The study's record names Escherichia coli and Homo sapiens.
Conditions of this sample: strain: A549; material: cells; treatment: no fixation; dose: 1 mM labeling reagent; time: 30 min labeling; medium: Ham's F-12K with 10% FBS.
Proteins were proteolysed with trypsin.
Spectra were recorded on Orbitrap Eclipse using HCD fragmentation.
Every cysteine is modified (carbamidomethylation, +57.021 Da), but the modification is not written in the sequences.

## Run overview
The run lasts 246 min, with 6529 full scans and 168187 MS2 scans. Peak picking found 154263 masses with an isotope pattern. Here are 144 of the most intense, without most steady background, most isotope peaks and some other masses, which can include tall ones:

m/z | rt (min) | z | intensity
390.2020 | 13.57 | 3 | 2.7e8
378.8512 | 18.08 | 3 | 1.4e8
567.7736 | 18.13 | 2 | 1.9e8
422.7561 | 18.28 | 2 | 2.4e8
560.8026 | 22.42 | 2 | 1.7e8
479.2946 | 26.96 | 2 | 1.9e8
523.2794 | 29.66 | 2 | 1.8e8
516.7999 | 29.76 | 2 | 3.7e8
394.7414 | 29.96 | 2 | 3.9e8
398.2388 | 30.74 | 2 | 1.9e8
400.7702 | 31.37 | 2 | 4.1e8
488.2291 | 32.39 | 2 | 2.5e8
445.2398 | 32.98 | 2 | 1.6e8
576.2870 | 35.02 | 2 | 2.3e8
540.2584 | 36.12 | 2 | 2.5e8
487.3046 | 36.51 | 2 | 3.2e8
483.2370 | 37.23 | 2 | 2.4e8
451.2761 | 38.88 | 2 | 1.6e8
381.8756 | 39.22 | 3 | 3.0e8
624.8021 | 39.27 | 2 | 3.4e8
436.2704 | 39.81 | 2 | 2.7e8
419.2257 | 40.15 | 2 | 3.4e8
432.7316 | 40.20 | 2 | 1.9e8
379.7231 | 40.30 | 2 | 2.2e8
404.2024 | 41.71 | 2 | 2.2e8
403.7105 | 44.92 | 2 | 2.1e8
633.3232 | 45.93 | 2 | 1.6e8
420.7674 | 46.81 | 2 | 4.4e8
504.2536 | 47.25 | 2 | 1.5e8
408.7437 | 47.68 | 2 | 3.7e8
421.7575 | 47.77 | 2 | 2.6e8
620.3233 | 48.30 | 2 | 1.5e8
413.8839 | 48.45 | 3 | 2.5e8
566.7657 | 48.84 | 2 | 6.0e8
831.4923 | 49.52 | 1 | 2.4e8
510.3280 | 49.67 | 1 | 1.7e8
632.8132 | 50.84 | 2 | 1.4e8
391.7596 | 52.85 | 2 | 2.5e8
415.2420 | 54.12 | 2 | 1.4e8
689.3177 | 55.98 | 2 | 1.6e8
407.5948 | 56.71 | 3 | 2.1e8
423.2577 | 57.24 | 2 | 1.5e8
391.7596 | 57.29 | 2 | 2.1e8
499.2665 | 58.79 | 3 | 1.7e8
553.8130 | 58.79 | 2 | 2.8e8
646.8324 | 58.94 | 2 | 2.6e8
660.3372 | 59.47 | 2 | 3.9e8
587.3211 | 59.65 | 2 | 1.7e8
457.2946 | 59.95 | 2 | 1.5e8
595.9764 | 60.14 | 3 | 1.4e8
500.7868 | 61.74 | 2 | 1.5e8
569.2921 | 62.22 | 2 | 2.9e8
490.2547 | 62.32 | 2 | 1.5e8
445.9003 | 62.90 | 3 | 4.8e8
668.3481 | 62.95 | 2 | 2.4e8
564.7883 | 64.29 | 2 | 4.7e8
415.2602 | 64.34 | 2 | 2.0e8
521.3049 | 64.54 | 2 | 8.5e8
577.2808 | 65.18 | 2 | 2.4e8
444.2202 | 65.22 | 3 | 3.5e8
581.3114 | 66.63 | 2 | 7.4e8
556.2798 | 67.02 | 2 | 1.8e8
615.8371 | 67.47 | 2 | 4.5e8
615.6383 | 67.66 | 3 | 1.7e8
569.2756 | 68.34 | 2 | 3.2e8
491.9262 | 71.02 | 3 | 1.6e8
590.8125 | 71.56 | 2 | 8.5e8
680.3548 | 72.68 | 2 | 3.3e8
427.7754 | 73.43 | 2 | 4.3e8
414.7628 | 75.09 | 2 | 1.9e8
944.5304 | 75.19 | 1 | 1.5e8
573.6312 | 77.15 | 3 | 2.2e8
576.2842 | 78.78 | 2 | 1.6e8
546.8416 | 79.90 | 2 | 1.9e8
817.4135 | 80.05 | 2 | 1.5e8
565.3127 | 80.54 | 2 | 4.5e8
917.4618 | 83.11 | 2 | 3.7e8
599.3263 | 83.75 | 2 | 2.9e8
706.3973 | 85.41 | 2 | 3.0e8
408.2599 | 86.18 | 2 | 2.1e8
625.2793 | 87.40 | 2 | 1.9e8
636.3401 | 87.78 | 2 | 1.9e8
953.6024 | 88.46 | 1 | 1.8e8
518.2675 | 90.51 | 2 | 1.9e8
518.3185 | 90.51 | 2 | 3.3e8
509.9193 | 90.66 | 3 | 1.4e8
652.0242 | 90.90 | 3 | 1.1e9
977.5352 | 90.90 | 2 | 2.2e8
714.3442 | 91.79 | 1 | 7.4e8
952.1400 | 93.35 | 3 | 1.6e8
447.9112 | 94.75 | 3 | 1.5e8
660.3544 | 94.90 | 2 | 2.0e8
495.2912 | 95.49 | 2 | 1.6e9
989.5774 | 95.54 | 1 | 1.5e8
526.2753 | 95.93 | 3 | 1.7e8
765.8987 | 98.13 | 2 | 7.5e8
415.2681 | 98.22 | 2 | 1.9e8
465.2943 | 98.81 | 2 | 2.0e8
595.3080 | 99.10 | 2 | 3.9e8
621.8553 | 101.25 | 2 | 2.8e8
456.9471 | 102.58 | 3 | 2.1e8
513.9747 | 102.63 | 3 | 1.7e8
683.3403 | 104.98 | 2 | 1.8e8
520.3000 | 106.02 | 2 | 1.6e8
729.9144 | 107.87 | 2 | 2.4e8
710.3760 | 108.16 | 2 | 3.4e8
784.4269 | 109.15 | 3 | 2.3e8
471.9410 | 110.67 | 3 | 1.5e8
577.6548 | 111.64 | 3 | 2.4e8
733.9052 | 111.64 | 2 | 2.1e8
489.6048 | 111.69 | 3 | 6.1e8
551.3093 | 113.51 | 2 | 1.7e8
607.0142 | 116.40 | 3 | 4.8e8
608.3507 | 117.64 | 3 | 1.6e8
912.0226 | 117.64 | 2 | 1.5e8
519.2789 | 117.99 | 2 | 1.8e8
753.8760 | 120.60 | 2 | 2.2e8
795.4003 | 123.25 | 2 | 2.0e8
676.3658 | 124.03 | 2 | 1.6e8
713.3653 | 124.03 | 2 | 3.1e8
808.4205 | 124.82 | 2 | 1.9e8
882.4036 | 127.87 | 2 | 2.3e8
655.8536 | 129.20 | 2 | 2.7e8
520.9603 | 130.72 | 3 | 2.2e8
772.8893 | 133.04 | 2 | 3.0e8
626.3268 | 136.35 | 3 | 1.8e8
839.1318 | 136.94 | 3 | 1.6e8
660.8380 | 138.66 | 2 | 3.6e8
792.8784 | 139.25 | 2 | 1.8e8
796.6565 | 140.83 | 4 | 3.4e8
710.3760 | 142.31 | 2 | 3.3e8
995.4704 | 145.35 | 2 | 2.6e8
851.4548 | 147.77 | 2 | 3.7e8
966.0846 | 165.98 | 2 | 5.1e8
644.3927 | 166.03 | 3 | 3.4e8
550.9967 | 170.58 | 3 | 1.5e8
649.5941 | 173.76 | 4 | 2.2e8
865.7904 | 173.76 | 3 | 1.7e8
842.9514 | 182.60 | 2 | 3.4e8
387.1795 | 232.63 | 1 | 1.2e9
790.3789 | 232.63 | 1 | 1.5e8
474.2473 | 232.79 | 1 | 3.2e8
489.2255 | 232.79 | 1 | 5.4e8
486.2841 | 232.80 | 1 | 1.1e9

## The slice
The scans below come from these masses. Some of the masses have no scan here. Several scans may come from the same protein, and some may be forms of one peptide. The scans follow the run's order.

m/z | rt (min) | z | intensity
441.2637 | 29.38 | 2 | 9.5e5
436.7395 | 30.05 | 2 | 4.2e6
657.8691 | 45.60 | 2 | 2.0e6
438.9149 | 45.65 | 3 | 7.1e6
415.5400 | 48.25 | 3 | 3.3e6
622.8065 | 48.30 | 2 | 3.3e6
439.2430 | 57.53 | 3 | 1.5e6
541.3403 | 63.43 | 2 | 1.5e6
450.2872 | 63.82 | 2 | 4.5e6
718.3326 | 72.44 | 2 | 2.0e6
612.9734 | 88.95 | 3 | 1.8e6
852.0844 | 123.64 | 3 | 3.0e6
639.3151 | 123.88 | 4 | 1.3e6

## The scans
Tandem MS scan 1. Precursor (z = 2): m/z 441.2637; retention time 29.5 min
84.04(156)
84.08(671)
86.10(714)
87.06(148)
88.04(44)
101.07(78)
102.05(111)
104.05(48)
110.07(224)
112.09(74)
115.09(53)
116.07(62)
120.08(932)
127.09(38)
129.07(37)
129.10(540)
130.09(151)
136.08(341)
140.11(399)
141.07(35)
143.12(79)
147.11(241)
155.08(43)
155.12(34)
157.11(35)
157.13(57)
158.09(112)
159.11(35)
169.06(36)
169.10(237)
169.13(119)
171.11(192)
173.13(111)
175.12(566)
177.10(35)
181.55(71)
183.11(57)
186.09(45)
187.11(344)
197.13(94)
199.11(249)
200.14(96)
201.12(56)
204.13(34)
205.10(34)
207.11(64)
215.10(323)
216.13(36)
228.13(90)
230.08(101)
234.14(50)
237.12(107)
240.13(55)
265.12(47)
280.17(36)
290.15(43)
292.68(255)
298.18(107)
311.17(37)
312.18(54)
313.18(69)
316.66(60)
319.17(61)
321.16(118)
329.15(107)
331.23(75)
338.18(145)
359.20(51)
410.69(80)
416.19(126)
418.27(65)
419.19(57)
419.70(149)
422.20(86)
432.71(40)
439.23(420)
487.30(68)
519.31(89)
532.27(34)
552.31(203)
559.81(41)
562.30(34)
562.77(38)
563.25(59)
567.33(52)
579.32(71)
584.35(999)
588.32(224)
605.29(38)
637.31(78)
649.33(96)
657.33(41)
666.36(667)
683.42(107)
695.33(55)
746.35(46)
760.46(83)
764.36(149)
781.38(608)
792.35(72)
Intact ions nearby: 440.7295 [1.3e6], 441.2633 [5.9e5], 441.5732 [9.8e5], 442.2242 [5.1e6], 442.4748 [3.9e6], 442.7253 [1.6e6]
Peptide: TPVPGK(prop)AR
How sure: low
Lower-ranked matches: PTVPPSKR - low
Different peptides fit this precursor.
Identified fragments for the first candidate: Imm-R-NH3 (112.09); y1-H2O (157.11); y1-NH3 (158.09); a2 (171.11); y1 (175.12); b2 (199.11); b3-H2O (280.17); y5^2 (292.68); b3 (298.18); y4 (487.30); y5-NH3 (567.33); y5 (584.35); y6 (683.42)

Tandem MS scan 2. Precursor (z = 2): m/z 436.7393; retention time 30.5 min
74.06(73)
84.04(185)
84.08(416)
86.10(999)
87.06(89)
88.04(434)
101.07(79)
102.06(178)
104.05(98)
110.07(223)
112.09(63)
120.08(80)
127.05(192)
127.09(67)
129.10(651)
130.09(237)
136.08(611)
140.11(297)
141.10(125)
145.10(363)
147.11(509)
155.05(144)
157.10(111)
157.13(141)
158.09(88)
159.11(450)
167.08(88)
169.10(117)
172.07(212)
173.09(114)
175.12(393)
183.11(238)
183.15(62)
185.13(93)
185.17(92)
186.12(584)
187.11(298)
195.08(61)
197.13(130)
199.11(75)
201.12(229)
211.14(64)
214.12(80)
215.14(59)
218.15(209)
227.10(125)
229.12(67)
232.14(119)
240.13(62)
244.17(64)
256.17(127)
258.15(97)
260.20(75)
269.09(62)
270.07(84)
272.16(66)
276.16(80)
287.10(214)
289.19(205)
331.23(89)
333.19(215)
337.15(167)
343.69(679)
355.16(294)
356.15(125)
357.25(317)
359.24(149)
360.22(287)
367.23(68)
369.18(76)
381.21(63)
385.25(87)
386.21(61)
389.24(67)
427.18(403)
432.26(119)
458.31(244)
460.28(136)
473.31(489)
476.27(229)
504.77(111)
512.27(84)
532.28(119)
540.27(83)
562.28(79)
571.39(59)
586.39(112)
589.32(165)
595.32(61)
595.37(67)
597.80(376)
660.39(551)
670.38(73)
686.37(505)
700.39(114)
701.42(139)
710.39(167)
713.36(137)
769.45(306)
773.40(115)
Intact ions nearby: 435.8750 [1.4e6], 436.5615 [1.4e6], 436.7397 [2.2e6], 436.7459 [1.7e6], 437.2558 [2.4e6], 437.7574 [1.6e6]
Peptide: VSPEEAIK
How sure: very high
Identified fragments: Imm-E-H2O (84.04); Imm-K-NH3 (84.08); Imm-L/I (86.10); Imm-E (102.06); y1-H2O (129.10); y1-NH3 (130.09); y1 (147.11); a2 (159.11); b2-H2O (169.10); b2 (187.11); a3 (256.17); y2 (260.20); y3 (331.23); y6^2 (343.69); int. PEE (356.15); int. PEEA (427.18); y4 (460.28); int. PEEAI (540.27); y5 (589.32); y6 (686.37); y7 (773.40)
Probably mixed in: GNDIIAAAK/2 at m/z 436.75, with b2 (172.07); y2 (218.15); b3 (287.10); y3 (289.19); y4 (360.22); y5 (473.31); y6 (586.39); y7 (701.42)

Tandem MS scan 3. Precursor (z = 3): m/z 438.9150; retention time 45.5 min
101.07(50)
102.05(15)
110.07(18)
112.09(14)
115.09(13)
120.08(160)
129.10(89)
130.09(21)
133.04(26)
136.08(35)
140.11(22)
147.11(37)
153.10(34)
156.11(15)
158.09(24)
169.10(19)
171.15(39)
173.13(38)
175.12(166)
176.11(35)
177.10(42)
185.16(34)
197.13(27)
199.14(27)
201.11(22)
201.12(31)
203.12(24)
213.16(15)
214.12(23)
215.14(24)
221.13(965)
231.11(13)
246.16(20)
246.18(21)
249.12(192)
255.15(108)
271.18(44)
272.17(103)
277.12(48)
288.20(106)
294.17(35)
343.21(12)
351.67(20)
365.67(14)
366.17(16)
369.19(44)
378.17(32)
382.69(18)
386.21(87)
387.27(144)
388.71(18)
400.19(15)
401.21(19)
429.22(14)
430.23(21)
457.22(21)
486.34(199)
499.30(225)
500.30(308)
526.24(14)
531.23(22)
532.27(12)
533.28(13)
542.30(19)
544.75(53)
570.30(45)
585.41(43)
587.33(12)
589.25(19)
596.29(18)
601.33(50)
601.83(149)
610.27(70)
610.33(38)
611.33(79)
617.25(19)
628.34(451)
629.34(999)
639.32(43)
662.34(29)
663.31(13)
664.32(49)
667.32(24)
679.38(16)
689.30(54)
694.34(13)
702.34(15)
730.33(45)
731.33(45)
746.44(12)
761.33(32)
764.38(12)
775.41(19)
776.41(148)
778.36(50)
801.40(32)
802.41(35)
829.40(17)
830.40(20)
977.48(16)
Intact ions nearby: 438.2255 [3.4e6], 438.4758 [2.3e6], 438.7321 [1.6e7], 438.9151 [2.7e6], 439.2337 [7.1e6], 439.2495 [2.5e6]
Peptide: IGRNECVVVIR
How sure: very high
Identified fragments: Imm-E (102.05); Imm-R-NH3 (112.09); Imm-C(cam) (133.04); b2-H2O (153.10); y1-NH3 (158.09); y1 (175.12); y2-NH3 (271.18); y2 (288.20); b6^2 (365.67); y3 (387.27); int. RNE (400.19); int. GRNE (457.22); y4 (486.34); a5 (542.30); b5 (570.30); y5 (585.41); y10^2 (601.33); a6 (702.34); b6 (730.33); a7 (801.40); b7 (829.40)
Probably mixed in: TFEINPR/2 at m/z 438.73, with b2 (249.12); y2 (272.17); b3 (378.17); y3 (386.21); y4 (499.30); y5 (628.34); y6 (775.41)

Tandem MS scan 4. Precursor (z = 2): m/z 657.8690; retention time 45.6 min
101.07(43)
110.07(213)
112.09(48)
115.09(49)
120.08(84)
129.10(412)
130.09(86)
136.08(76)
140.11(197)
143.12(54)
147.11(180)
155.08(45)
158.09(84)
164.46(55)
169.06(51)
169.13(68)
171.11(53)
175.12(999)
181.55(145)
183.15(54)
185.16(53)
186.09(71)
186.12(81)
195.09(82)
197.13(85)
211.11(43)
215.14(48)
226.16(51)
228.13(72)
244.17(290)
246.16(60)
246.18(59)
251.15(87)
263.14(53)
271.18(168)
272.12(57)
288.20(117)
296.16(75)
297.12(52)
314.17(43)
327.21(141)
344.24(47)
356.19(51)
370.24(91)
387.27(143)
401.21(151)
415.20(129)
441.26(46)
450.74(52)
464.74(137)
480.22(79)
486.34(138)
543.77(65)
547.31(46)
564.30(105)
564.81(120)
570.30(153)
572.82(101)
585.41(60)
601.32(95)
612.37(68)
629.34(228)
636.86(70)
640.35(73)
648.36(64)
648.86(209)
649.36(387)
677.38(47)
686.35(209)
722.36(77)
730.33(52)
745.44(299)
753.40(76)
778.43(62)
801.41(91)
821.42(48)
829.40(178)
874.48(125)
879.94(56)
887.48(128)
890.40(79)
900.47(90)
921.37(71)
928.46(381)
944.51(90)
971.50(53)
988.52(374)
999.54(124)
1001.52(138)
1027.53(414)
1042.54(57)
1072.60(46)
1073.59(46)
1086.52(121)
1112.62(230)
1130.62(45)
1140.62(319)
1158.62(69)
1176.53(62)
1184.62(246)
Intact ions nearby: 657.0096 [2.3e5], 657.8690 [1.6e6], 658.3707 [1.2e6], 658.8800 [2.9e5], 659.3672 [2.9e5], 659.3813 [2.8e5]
The same neutral mass as scan 3, at another charge and at about the same time. Shared peaks include that scan's b6, b7, y1, y2, y3, y4, y5 and y10^2.
Peptide: IGRNECVVVIR
How sure: very high
Identified fragments: Imm-R-NH3 (112.09); a2 (143.12); y1-NH3 (158.09); b2 (171.11); y1 (175.12); y2-NH3 (271.18); y2 (288.20); b3 (327.21); y3-NH3 (370.24); y3 (387.27); b7^2 (415.20); b4 (441.26); b8^2 (464.74); y4 (486.34); y9-NH3^2 (564.30); y9-NH3^2 isotope (564.81); b5 (570.30); y9^2 (572.82); y5 (585.41); y10^2 (601.32); prec-H2O^2 (648.86); prec-NH3^2 (649.36); b6 (730.33); y6 (745.44); a7 (801.41); b7 (829.40); y7 (874.48); a8 (900.47); b8 (928.46); y8-NH3 (971.50); y8 (988.52); a9 (999.54); b9 (1027.53); a10 (1112.62); b10 (1140.62); y10-NH3 (1184.62)

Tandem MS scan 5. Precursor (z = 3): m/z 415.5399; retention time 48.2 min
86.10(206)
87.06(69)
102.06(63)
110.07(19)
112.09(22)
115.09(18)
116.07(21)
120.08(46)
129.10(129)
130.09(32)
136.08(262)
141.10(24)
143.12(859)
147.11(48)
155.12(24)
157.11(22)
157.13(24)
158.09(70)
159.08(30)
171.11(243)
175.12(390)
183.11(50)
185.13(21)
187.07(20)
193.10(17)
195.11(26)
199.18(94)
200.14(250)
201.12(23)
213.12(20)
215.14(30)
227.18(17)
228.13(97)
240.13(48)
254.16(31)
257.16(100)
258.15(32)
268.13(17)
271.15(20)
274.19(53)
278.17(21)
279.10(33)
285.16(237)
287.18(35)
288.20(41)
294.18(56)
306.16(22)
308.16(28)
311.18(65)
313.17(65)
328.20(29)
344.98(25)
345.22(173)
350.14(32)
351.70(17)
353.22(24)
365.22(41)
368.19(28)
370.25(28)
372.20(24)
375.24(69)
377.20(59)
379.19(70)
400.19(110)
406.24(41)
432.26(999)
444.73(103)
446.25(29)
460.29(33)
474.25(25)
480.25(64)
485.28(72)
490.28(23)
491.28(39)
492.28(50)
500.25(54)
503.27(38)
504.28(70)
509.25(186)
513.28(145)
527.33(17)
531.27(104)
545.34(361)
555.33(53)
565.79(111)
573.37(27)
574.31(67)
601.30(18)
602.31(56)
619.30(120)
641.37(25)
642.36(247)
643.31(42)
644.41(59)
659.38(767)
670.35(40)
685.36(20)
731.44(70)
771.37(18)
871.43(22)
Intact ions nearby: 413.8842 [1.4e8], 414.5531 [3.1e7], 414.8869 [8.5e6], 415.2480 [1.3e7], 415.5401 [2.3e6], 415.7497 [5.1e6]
Peptide: RPGYGAYDAFK
How sure: high
Identified fragments: Imm-R-NH3 (112.09); Imm-F (120.08); y1-H2O (129.10); y1-NH3 (130.09); Imm-Y (136.08); y1 (147.11); y3^2 (183.11); b2 (254.16); y2 (294.18); b3 (311.18); y3 (365.22); a4 (446.25); b4 (474.25); y4 (480.25); a5 (503.27); b5 (531.27); a6 (574.31); b6 (602.31); y5 (643.31); y7 (771.37)
Probably mixed in: GLNISAVR/2 at m/z 415.25, with b2 (171.11); y1 (175.12); y2 (274.19); b3 (285.16); y3 (345.22); y4 (432.26); y5 (545.34); y6 (659.38)

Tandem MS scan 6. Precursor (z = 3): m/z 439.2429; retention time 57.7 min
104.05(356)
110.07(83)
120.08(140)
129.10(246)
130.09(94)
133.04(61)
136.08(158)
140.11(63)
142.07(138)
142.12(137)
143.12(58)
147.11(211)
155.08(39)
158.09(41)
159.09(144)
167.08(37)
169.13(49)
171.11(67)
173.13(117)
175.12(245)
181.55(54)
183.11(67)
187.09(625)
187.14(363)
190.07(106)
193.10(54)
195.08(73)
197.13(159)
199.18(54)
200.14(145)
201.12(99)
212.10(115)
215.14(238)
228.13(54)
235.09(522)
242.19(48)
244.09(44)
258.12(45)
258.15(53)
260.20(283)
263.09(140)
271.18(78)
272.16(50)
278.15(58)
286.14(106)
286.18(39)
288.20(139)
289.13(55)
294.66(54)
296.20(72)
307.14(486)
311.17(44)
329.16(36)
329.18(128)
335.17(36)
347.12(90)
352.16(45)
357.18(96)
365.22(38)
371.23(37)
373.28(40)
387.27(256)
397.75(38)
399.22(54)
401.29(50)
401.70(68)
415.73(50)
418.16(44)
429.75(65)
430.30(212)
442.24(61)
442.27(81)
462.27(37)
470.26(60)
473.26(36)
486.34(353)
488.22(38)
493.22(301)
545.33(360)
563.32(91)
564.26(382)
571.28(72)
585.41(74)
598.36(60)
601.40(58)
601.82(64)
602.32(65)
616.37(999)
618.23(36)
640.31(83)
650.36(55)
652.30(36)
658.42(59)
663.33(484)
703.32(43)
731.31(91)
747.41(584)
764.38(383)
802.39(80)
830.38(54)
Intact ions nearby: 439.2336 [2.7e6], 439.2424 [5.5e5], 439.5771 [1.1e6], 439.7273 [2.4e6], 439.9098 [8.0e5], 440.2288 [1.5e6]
Compared with scan 4, the neutral mass is about 0.98 Da heavier. The peaks in common include that scan's b2, y1, y2, y3, y4 and y5. Moved by the same mass, divided by the ion's charge: that scan's b4 to 442.24, b5 to 571.28, b6 to 731.31, b7 to 830.38, y10^2 to 601.82.
Peptide: IGRN(deam)ECVVVIR
How sure: high
Identified fragments: Imm-C(cam) (133.04); a2 (143.12); y1-NH3 (158.09); b2 (171.11); y1 (175.12); y2-NH3 (271.18); y2 (288.20); y3 (387.27); b4 (442.24); y4 (486.34); b5 (571.28); y5 (585.41); y10^2 (601.82); y10^2 isotope (602.32); a6 (703.32); b6 (731.31); a7 (802.39); b7 (830.38)

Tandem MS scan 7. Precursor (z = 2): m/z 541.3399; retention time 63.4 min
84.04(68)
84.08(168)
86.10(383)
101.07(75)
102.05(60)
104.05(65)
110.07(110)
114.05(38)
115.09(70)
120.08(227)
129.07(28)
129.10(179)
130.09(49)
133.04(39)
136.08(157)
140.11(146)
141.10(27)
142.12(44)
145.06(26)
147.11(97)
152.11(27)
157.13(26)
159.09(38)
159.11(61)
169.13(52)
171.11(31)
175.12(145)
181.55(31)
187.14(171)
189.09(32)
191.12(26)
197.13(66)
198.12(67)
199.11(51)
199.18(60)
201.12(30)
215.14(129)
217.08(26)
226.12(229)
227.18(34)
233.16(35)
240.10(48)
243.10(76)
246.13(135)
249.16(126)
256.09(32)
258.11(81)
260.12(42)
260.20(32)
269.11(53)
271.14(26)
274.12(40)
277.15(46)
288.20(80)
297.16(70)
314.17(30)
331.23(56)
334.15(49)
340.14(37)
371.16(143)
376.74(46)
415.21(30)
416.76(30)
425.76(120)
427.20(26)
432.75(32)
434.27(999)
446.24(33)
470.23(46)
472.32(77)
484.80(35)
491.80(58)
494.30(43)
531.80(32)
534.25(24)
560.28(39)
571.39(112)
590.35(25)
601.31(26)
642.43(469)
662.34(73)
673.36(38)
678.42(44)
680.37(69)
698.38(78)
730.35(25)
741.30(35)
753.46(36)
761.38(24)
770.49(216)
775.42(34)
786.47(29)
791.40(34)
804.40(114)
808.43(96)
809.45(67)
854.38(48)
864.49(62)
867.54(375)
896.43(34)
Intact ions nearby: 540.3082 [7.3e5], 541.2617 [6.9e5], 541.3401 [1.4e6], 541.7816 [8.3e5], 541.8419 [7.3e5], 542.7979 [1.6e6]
Peptide: LTPQAVK(prop)IR
How sure: high
Identified fragments: Imm-Q-NH3 (84.04); Imm-L/I (86.10); Imm-Q (101.07); int. AV (171.11); y1 (175.12); a2 (187.14); b2-H2O (197.13); int. PQ-CO (198.12); int. TP (199.11); b2 (215.14); int. PQ (226.12); y2 (288.20); int. PQA (297.16); y7-NH3^2 (425.76); y7^2 (434.27); y3 (472.32); y8^2 (484.80); y4 (571.39); y5 (642.43); y6-NH3 (753.46); y6 (770.49); y7 (867.54)

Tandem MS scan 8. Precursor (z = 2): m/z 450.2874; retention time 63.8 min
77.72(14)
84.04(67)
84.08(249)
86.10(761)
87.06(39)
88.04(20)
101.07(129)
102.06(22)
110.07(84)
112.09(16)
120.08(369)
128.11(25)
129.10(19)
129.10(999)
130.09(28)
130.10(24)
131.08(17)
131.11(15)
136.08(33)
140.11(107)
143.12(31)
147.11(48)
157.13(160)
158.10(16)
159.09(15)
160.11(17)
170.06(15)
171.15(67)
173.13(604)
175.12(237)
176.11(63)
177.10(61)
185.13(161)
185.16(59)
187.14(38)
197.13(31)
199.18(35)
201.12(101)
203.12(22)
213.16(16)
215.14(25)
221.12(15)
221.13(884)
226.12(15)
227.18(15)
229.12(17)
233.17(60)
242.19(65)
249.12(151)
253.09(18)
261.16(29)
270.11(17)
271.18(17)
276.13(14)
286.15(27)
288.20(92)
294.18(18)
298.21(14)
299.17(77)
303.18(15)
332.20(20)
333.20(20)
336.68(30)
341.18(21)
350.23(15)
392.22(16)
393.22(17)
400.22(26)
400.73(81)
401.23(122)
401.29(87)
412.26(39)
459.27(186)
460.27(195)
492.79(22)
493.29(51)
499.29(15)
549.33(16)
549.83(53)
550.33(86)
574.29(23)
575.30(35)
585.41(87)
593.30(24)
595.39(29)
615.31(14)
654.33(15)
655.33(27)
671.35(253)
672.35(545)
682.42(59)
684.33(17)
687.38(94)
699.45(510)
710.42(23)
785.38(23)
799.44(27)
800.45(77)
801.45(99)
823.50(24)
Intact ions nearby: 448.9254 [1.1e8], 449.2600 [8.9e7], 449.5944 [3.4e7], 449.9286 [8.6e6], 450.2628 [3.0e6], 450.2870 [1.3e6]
Peptide: SINK(prop)LIR
How sure: high
Identified fragments: Imm-L/I (86.10); Imm-N (87.06); Imm-R-NH3 (112.09); a2 (173.13); y1 (175.12); b2 (201.12); y2-NH3 (271.18); y2 (288.20); y5^2 (350.23); y3 (401.29); int. INK(prop) (412.26); b4 (499.29); y4 (585.41); y5-NH3 (682.42); y5 (699.45)

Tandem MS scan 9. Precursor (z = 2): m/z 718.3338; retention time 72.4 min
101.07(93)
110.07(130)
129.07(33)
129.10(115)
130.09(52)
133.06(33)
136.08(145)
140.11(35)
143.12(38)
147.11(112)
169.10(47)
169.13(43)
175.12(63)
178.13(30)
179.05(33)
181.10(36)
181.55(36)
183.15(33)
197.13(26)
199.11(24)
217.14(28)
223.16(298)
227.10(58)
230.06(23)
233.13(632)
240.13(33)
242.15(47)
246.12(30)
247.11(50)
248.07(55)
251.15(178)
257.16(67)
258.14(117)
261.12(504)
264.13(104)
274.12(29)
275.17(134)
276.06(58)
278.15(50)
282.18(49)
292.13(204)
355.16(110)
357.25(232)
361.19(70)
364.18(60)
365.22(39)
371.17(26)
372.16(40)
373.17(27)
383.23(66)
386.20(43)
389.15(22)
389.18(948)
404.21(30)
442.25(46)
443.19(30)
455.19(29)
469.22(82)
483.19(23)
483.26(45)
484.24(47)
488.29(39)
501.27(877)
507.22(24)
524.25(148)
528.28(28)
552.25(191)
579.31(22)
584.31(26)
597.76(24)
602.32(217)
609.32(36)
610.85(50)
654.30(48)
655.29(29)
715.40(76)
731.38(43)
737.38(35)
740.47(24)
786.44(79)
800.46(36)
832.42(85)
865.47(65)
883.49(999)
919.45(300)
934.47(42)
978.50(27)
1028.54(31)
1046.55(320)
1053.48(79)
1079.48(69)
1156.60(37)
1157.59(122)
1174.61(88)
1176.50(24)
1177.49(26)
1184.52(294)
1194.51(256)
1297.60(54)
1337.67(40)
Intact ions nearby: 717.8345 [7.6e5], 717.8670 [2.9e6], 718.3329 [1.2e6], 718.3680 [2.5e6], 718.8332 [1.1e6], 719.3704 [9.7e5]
Peptide: AGLN(deam)CSTENMPIK
How sure: high
Identified fragments: a2 (101.07); b2 (129.07); y1-H2O (129.10); y1-NH3 (130.09); y1 (147.11); b3 (242.15); y3 (357.25); y4 (488.29); y10^2 (597.76); y11^2 (654.30); y6 (731.38); y7 (832.42); y8 (919.45); y9 (1079.48); y10-H2O (1176.50); y10-NH3 (1177.49); y10 (1194.51)

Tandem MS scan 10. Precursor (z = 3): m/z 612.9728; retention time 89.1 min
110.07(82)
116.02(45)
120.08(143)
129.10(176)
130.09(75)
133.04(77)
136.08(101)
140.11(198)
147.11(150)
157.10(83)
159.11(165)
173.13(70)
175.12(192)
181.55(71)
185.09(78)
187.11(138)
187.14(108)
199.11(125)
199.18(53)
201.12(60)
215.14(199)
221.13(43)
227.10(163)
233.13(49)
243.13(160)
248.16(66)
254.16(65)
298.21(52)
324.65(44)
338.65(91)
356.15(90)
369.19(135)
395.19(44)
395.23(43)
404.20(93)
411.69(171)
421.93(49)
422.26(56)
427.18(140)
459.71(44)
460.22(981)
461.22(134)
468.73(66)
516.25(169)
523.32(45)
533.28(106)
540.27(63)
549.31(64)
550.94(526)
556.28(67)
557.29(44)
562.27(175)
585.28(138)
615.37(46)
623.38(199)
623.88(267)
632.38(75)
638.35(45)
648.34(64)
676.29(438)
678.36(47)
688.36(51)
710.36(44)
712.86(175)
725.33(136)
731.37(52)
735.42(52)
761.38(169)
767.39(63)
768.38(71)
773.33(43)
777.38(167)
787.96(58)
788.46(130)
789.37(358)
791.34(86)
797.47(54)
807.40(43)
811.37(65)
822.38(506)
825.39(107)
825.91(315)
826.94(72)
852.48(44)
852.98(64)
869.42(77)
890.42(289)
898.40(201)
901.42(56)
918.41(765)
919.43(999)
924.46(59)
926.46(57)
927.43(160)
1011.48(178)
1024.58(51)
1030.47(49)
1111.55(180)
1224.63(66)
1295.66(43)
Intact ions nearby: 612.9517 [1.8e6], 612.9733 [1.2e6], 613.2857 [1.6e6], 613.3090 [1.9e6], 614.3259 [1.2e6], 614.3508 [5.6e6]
Against scan 2, the neutral mass is about 964.43 Da heavier. The peaks in common include that scan's b2 and y1. Moved by the same mass, divided by the ion's charge: that scan's y2 to 1224.63 (y9 here), y3 to 1295.66 (y10 here), y6^2 to 825.91 (y13^2 here).
Peptide: VSPEEAIK(prop)CEDKFTK
How sure: high
Identified fragments: Imm-F (120.08); y1-H2O (129.10); y1-NH3 (130.09); Imm-C(cam) (133.04); y1 (147.11); a2 (159.11); b2 (187.11); y2 (248.16); b4-H2O (395.19); y3 (395.23); y4 (523.32); y13^3 (550.94); y8^2 (556.28); y5 (638.35); y10^2 (648.34); y11^2 (712.86); y6 (767.39); y12-H2O^2 (768.38); y12^2 (777.38); y13^2 (825.91); y14^2 (869.42); y7 (927.43); y8 (1111.55); y9 (1224.63); y10 (1295.66)

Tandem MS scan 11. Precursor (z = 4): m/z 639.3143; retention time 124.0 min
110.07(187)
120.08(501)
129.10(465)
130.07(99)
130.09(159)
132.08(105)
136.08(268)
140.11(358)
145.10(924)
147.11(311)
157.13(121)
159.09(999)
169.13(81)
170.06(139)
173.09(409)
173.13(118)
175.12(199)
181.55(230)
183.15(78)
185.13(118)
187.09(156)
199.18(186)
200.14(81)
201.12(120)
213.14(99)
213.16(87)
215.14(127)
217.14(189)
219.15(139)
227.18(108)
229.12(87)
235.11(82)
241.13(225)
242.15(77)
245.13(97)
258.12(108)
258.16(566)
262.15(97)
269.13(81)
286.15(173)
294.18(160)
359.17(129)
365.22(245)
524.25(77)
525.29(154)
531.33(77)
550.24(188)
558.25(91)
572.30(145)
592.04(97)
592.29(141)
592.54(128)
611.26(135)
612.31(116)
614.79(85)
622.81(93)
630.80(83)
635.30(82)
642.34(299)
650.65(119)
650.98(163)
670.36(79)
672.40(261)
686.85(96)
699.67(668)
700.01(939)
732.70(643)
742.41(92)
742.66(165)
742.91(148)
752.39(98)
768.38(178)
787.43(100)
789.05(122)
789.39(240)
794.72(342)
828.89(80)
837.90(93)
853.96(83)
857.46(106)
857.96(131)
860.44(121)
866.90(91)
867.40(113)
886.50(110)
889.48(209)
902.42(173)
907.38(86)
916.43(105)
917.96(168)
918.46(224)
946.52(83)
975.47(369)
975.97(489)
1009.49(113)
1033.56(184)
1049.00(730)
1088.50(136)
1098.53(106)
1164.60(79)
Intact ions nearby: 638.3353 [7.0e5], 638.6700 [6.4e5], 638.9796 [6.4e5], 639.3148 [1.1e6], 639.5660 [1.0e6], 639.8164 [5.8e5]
Compared with scan 5, the neutral mass is about 1309.63 Da heavier. The peaks in common include scan 5's y1, y2 and y3.
Peptide: TAWVFDDK(prop)YKRPGYGAYDAFK
How sure: high
Identified fragments: Imm-F (120.08); y1-H2O (129.10); y1-NH3 (130.09); Imm-Y (136.08); a2 (145.10); y1 (147.11); Imm-W (159.09); b2 (173.09); int. AY (235.11); int. AW (258.12); int. WV-CO (258.16); int. WV (286.15); y2 (294.18); b3 (359.17); y3 (365.22); y15^3 (612.31); y11^2 (622.81); y16^3 (650.65); y16^3 isotope (650.98); y12^2 (686.85); y17^3 (699.67); y17^3 isotope (700.01); y18^3 (732.70); y13^2 (768.38); y19^3 (794.72); y14^2 (860.44); y15^2 (917.96); y15^2 isotope (918.46); y16^2 (975.47); y16^2 isotope (975.97); y17^2 (1049.00); y10 (1088.50); y18^2 (1098.53)

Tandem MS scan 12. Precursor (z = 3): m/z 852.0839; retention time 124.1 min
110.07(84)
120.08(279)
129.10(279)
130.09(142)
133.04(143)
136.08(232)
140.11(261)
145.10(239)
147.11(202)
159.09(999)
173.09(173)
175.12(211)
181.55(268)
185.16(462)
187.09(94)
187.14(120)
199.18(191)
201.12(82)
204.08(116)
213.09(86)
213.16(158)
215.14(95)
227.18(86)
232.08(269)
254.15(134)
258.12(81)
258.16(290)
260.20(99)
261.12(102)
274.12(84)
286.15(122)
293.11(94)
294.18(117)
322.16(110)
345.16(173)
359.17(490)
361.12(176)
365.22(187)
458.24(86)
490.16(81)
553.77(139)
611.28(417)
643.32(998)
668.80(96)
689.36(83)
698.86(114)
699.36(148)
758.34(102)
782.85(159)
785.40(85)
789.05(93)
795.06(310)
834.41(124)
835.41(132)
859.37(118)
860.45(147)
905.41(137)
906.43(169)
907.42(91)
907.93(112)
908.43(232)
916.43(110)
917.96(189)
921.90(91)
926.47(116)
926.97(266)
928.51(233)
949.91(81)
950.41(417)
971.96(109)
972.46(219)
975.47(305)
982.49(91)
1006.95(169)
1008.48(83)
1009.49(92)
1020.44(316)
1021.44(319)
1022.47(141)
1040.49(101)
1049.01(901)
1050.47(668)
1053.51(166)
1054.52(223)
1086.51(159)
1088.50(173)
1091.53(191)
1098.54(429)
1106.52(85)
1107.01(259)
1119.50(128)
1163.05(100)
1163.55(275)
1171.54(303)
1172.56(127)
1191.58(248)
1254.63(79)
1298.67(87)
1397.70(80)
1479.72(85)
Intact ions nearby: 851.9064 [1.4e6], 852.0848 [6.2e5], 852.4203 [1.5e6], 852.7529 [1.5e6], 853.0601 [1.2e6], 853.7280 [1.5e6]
Peptide: TAWVFDDK(prop)YKRPGYGAYDAFK
How sure: low
Lower-ranked matches: TAWVFDDKYK(prop)RPGYGAYDAFK - low
These differ only in where the modification sits.
Identified fragments for the first candidate: Imm-F (120.08); y1-H2O (129.10); y1-NH3 (130.09); Imm-Y (136.08); a2 (145.10); y1 (147.11); Imm-W (159.09); b2 (173.09); y2 (294.18); y5^2 (322.16); b3 (359.17); y3 (365.22); b4 (458.24); y5 (643.32); y14^2 (860.45); y15^2 (917.96); y16^2 (975.47); y17-NH3^2 (1040.49); y17^2 (1049.01); b18-H2O^2 (1086.51); y10 (1088.50); y18^2 (1098.54); y19^2 (1191.58)

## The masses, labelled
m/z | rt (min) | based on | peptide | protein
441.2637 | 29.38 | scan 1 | TPVPGK(prop)AR (only a guess) | RAP1B (or a close relative), if the peptide is right
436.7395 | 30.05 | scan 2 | VSPEEAIK | EIF2S1
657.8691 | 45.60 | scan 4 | IGRNECVVVIR | EIF2S1
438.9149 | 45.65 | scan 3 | IGRNECVVVIR | EIF2S1
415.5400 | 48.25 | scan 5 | RPGYGAYDAFK | EIF2S1
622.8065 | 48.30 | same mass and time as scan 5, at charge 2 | RPGYGAYDAFK | EIF2S1
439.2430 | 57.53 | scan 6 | IGRN(deam)ECVVVIR | EIF2S1
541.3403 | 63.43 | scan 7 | LTPQAVK(prop)IR | EIF2S1
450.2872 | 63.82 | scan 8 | SINK(prop)LIR | EIF2S1
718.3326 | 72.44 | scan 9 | AGLN(deam)CSTENMPIK | EIF2S1
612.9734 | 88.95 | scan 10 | VSPEEAIK(prop)CEDKFTK | EIF2S1
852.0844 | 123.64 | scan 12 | TAWVFDDK(prop)YKRPGYGAYDAFK (site uncertain) | EIF2S1
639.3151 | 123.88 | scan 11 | TAWVFDDK(prop)YKRPGYGAYDAFK | EIF2S1

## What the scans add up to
- Scans 2, 3, 4, 5, 6, 7, 8, 9, 10, 11 and 12: 8 peptides of Eukaryotic translation initiation factor 2 subunit 1 (EIF2S1, P05198). These scans cover residues 58-75, 90-104, 134-154, 184-192 and 214-226 of its 315 residues.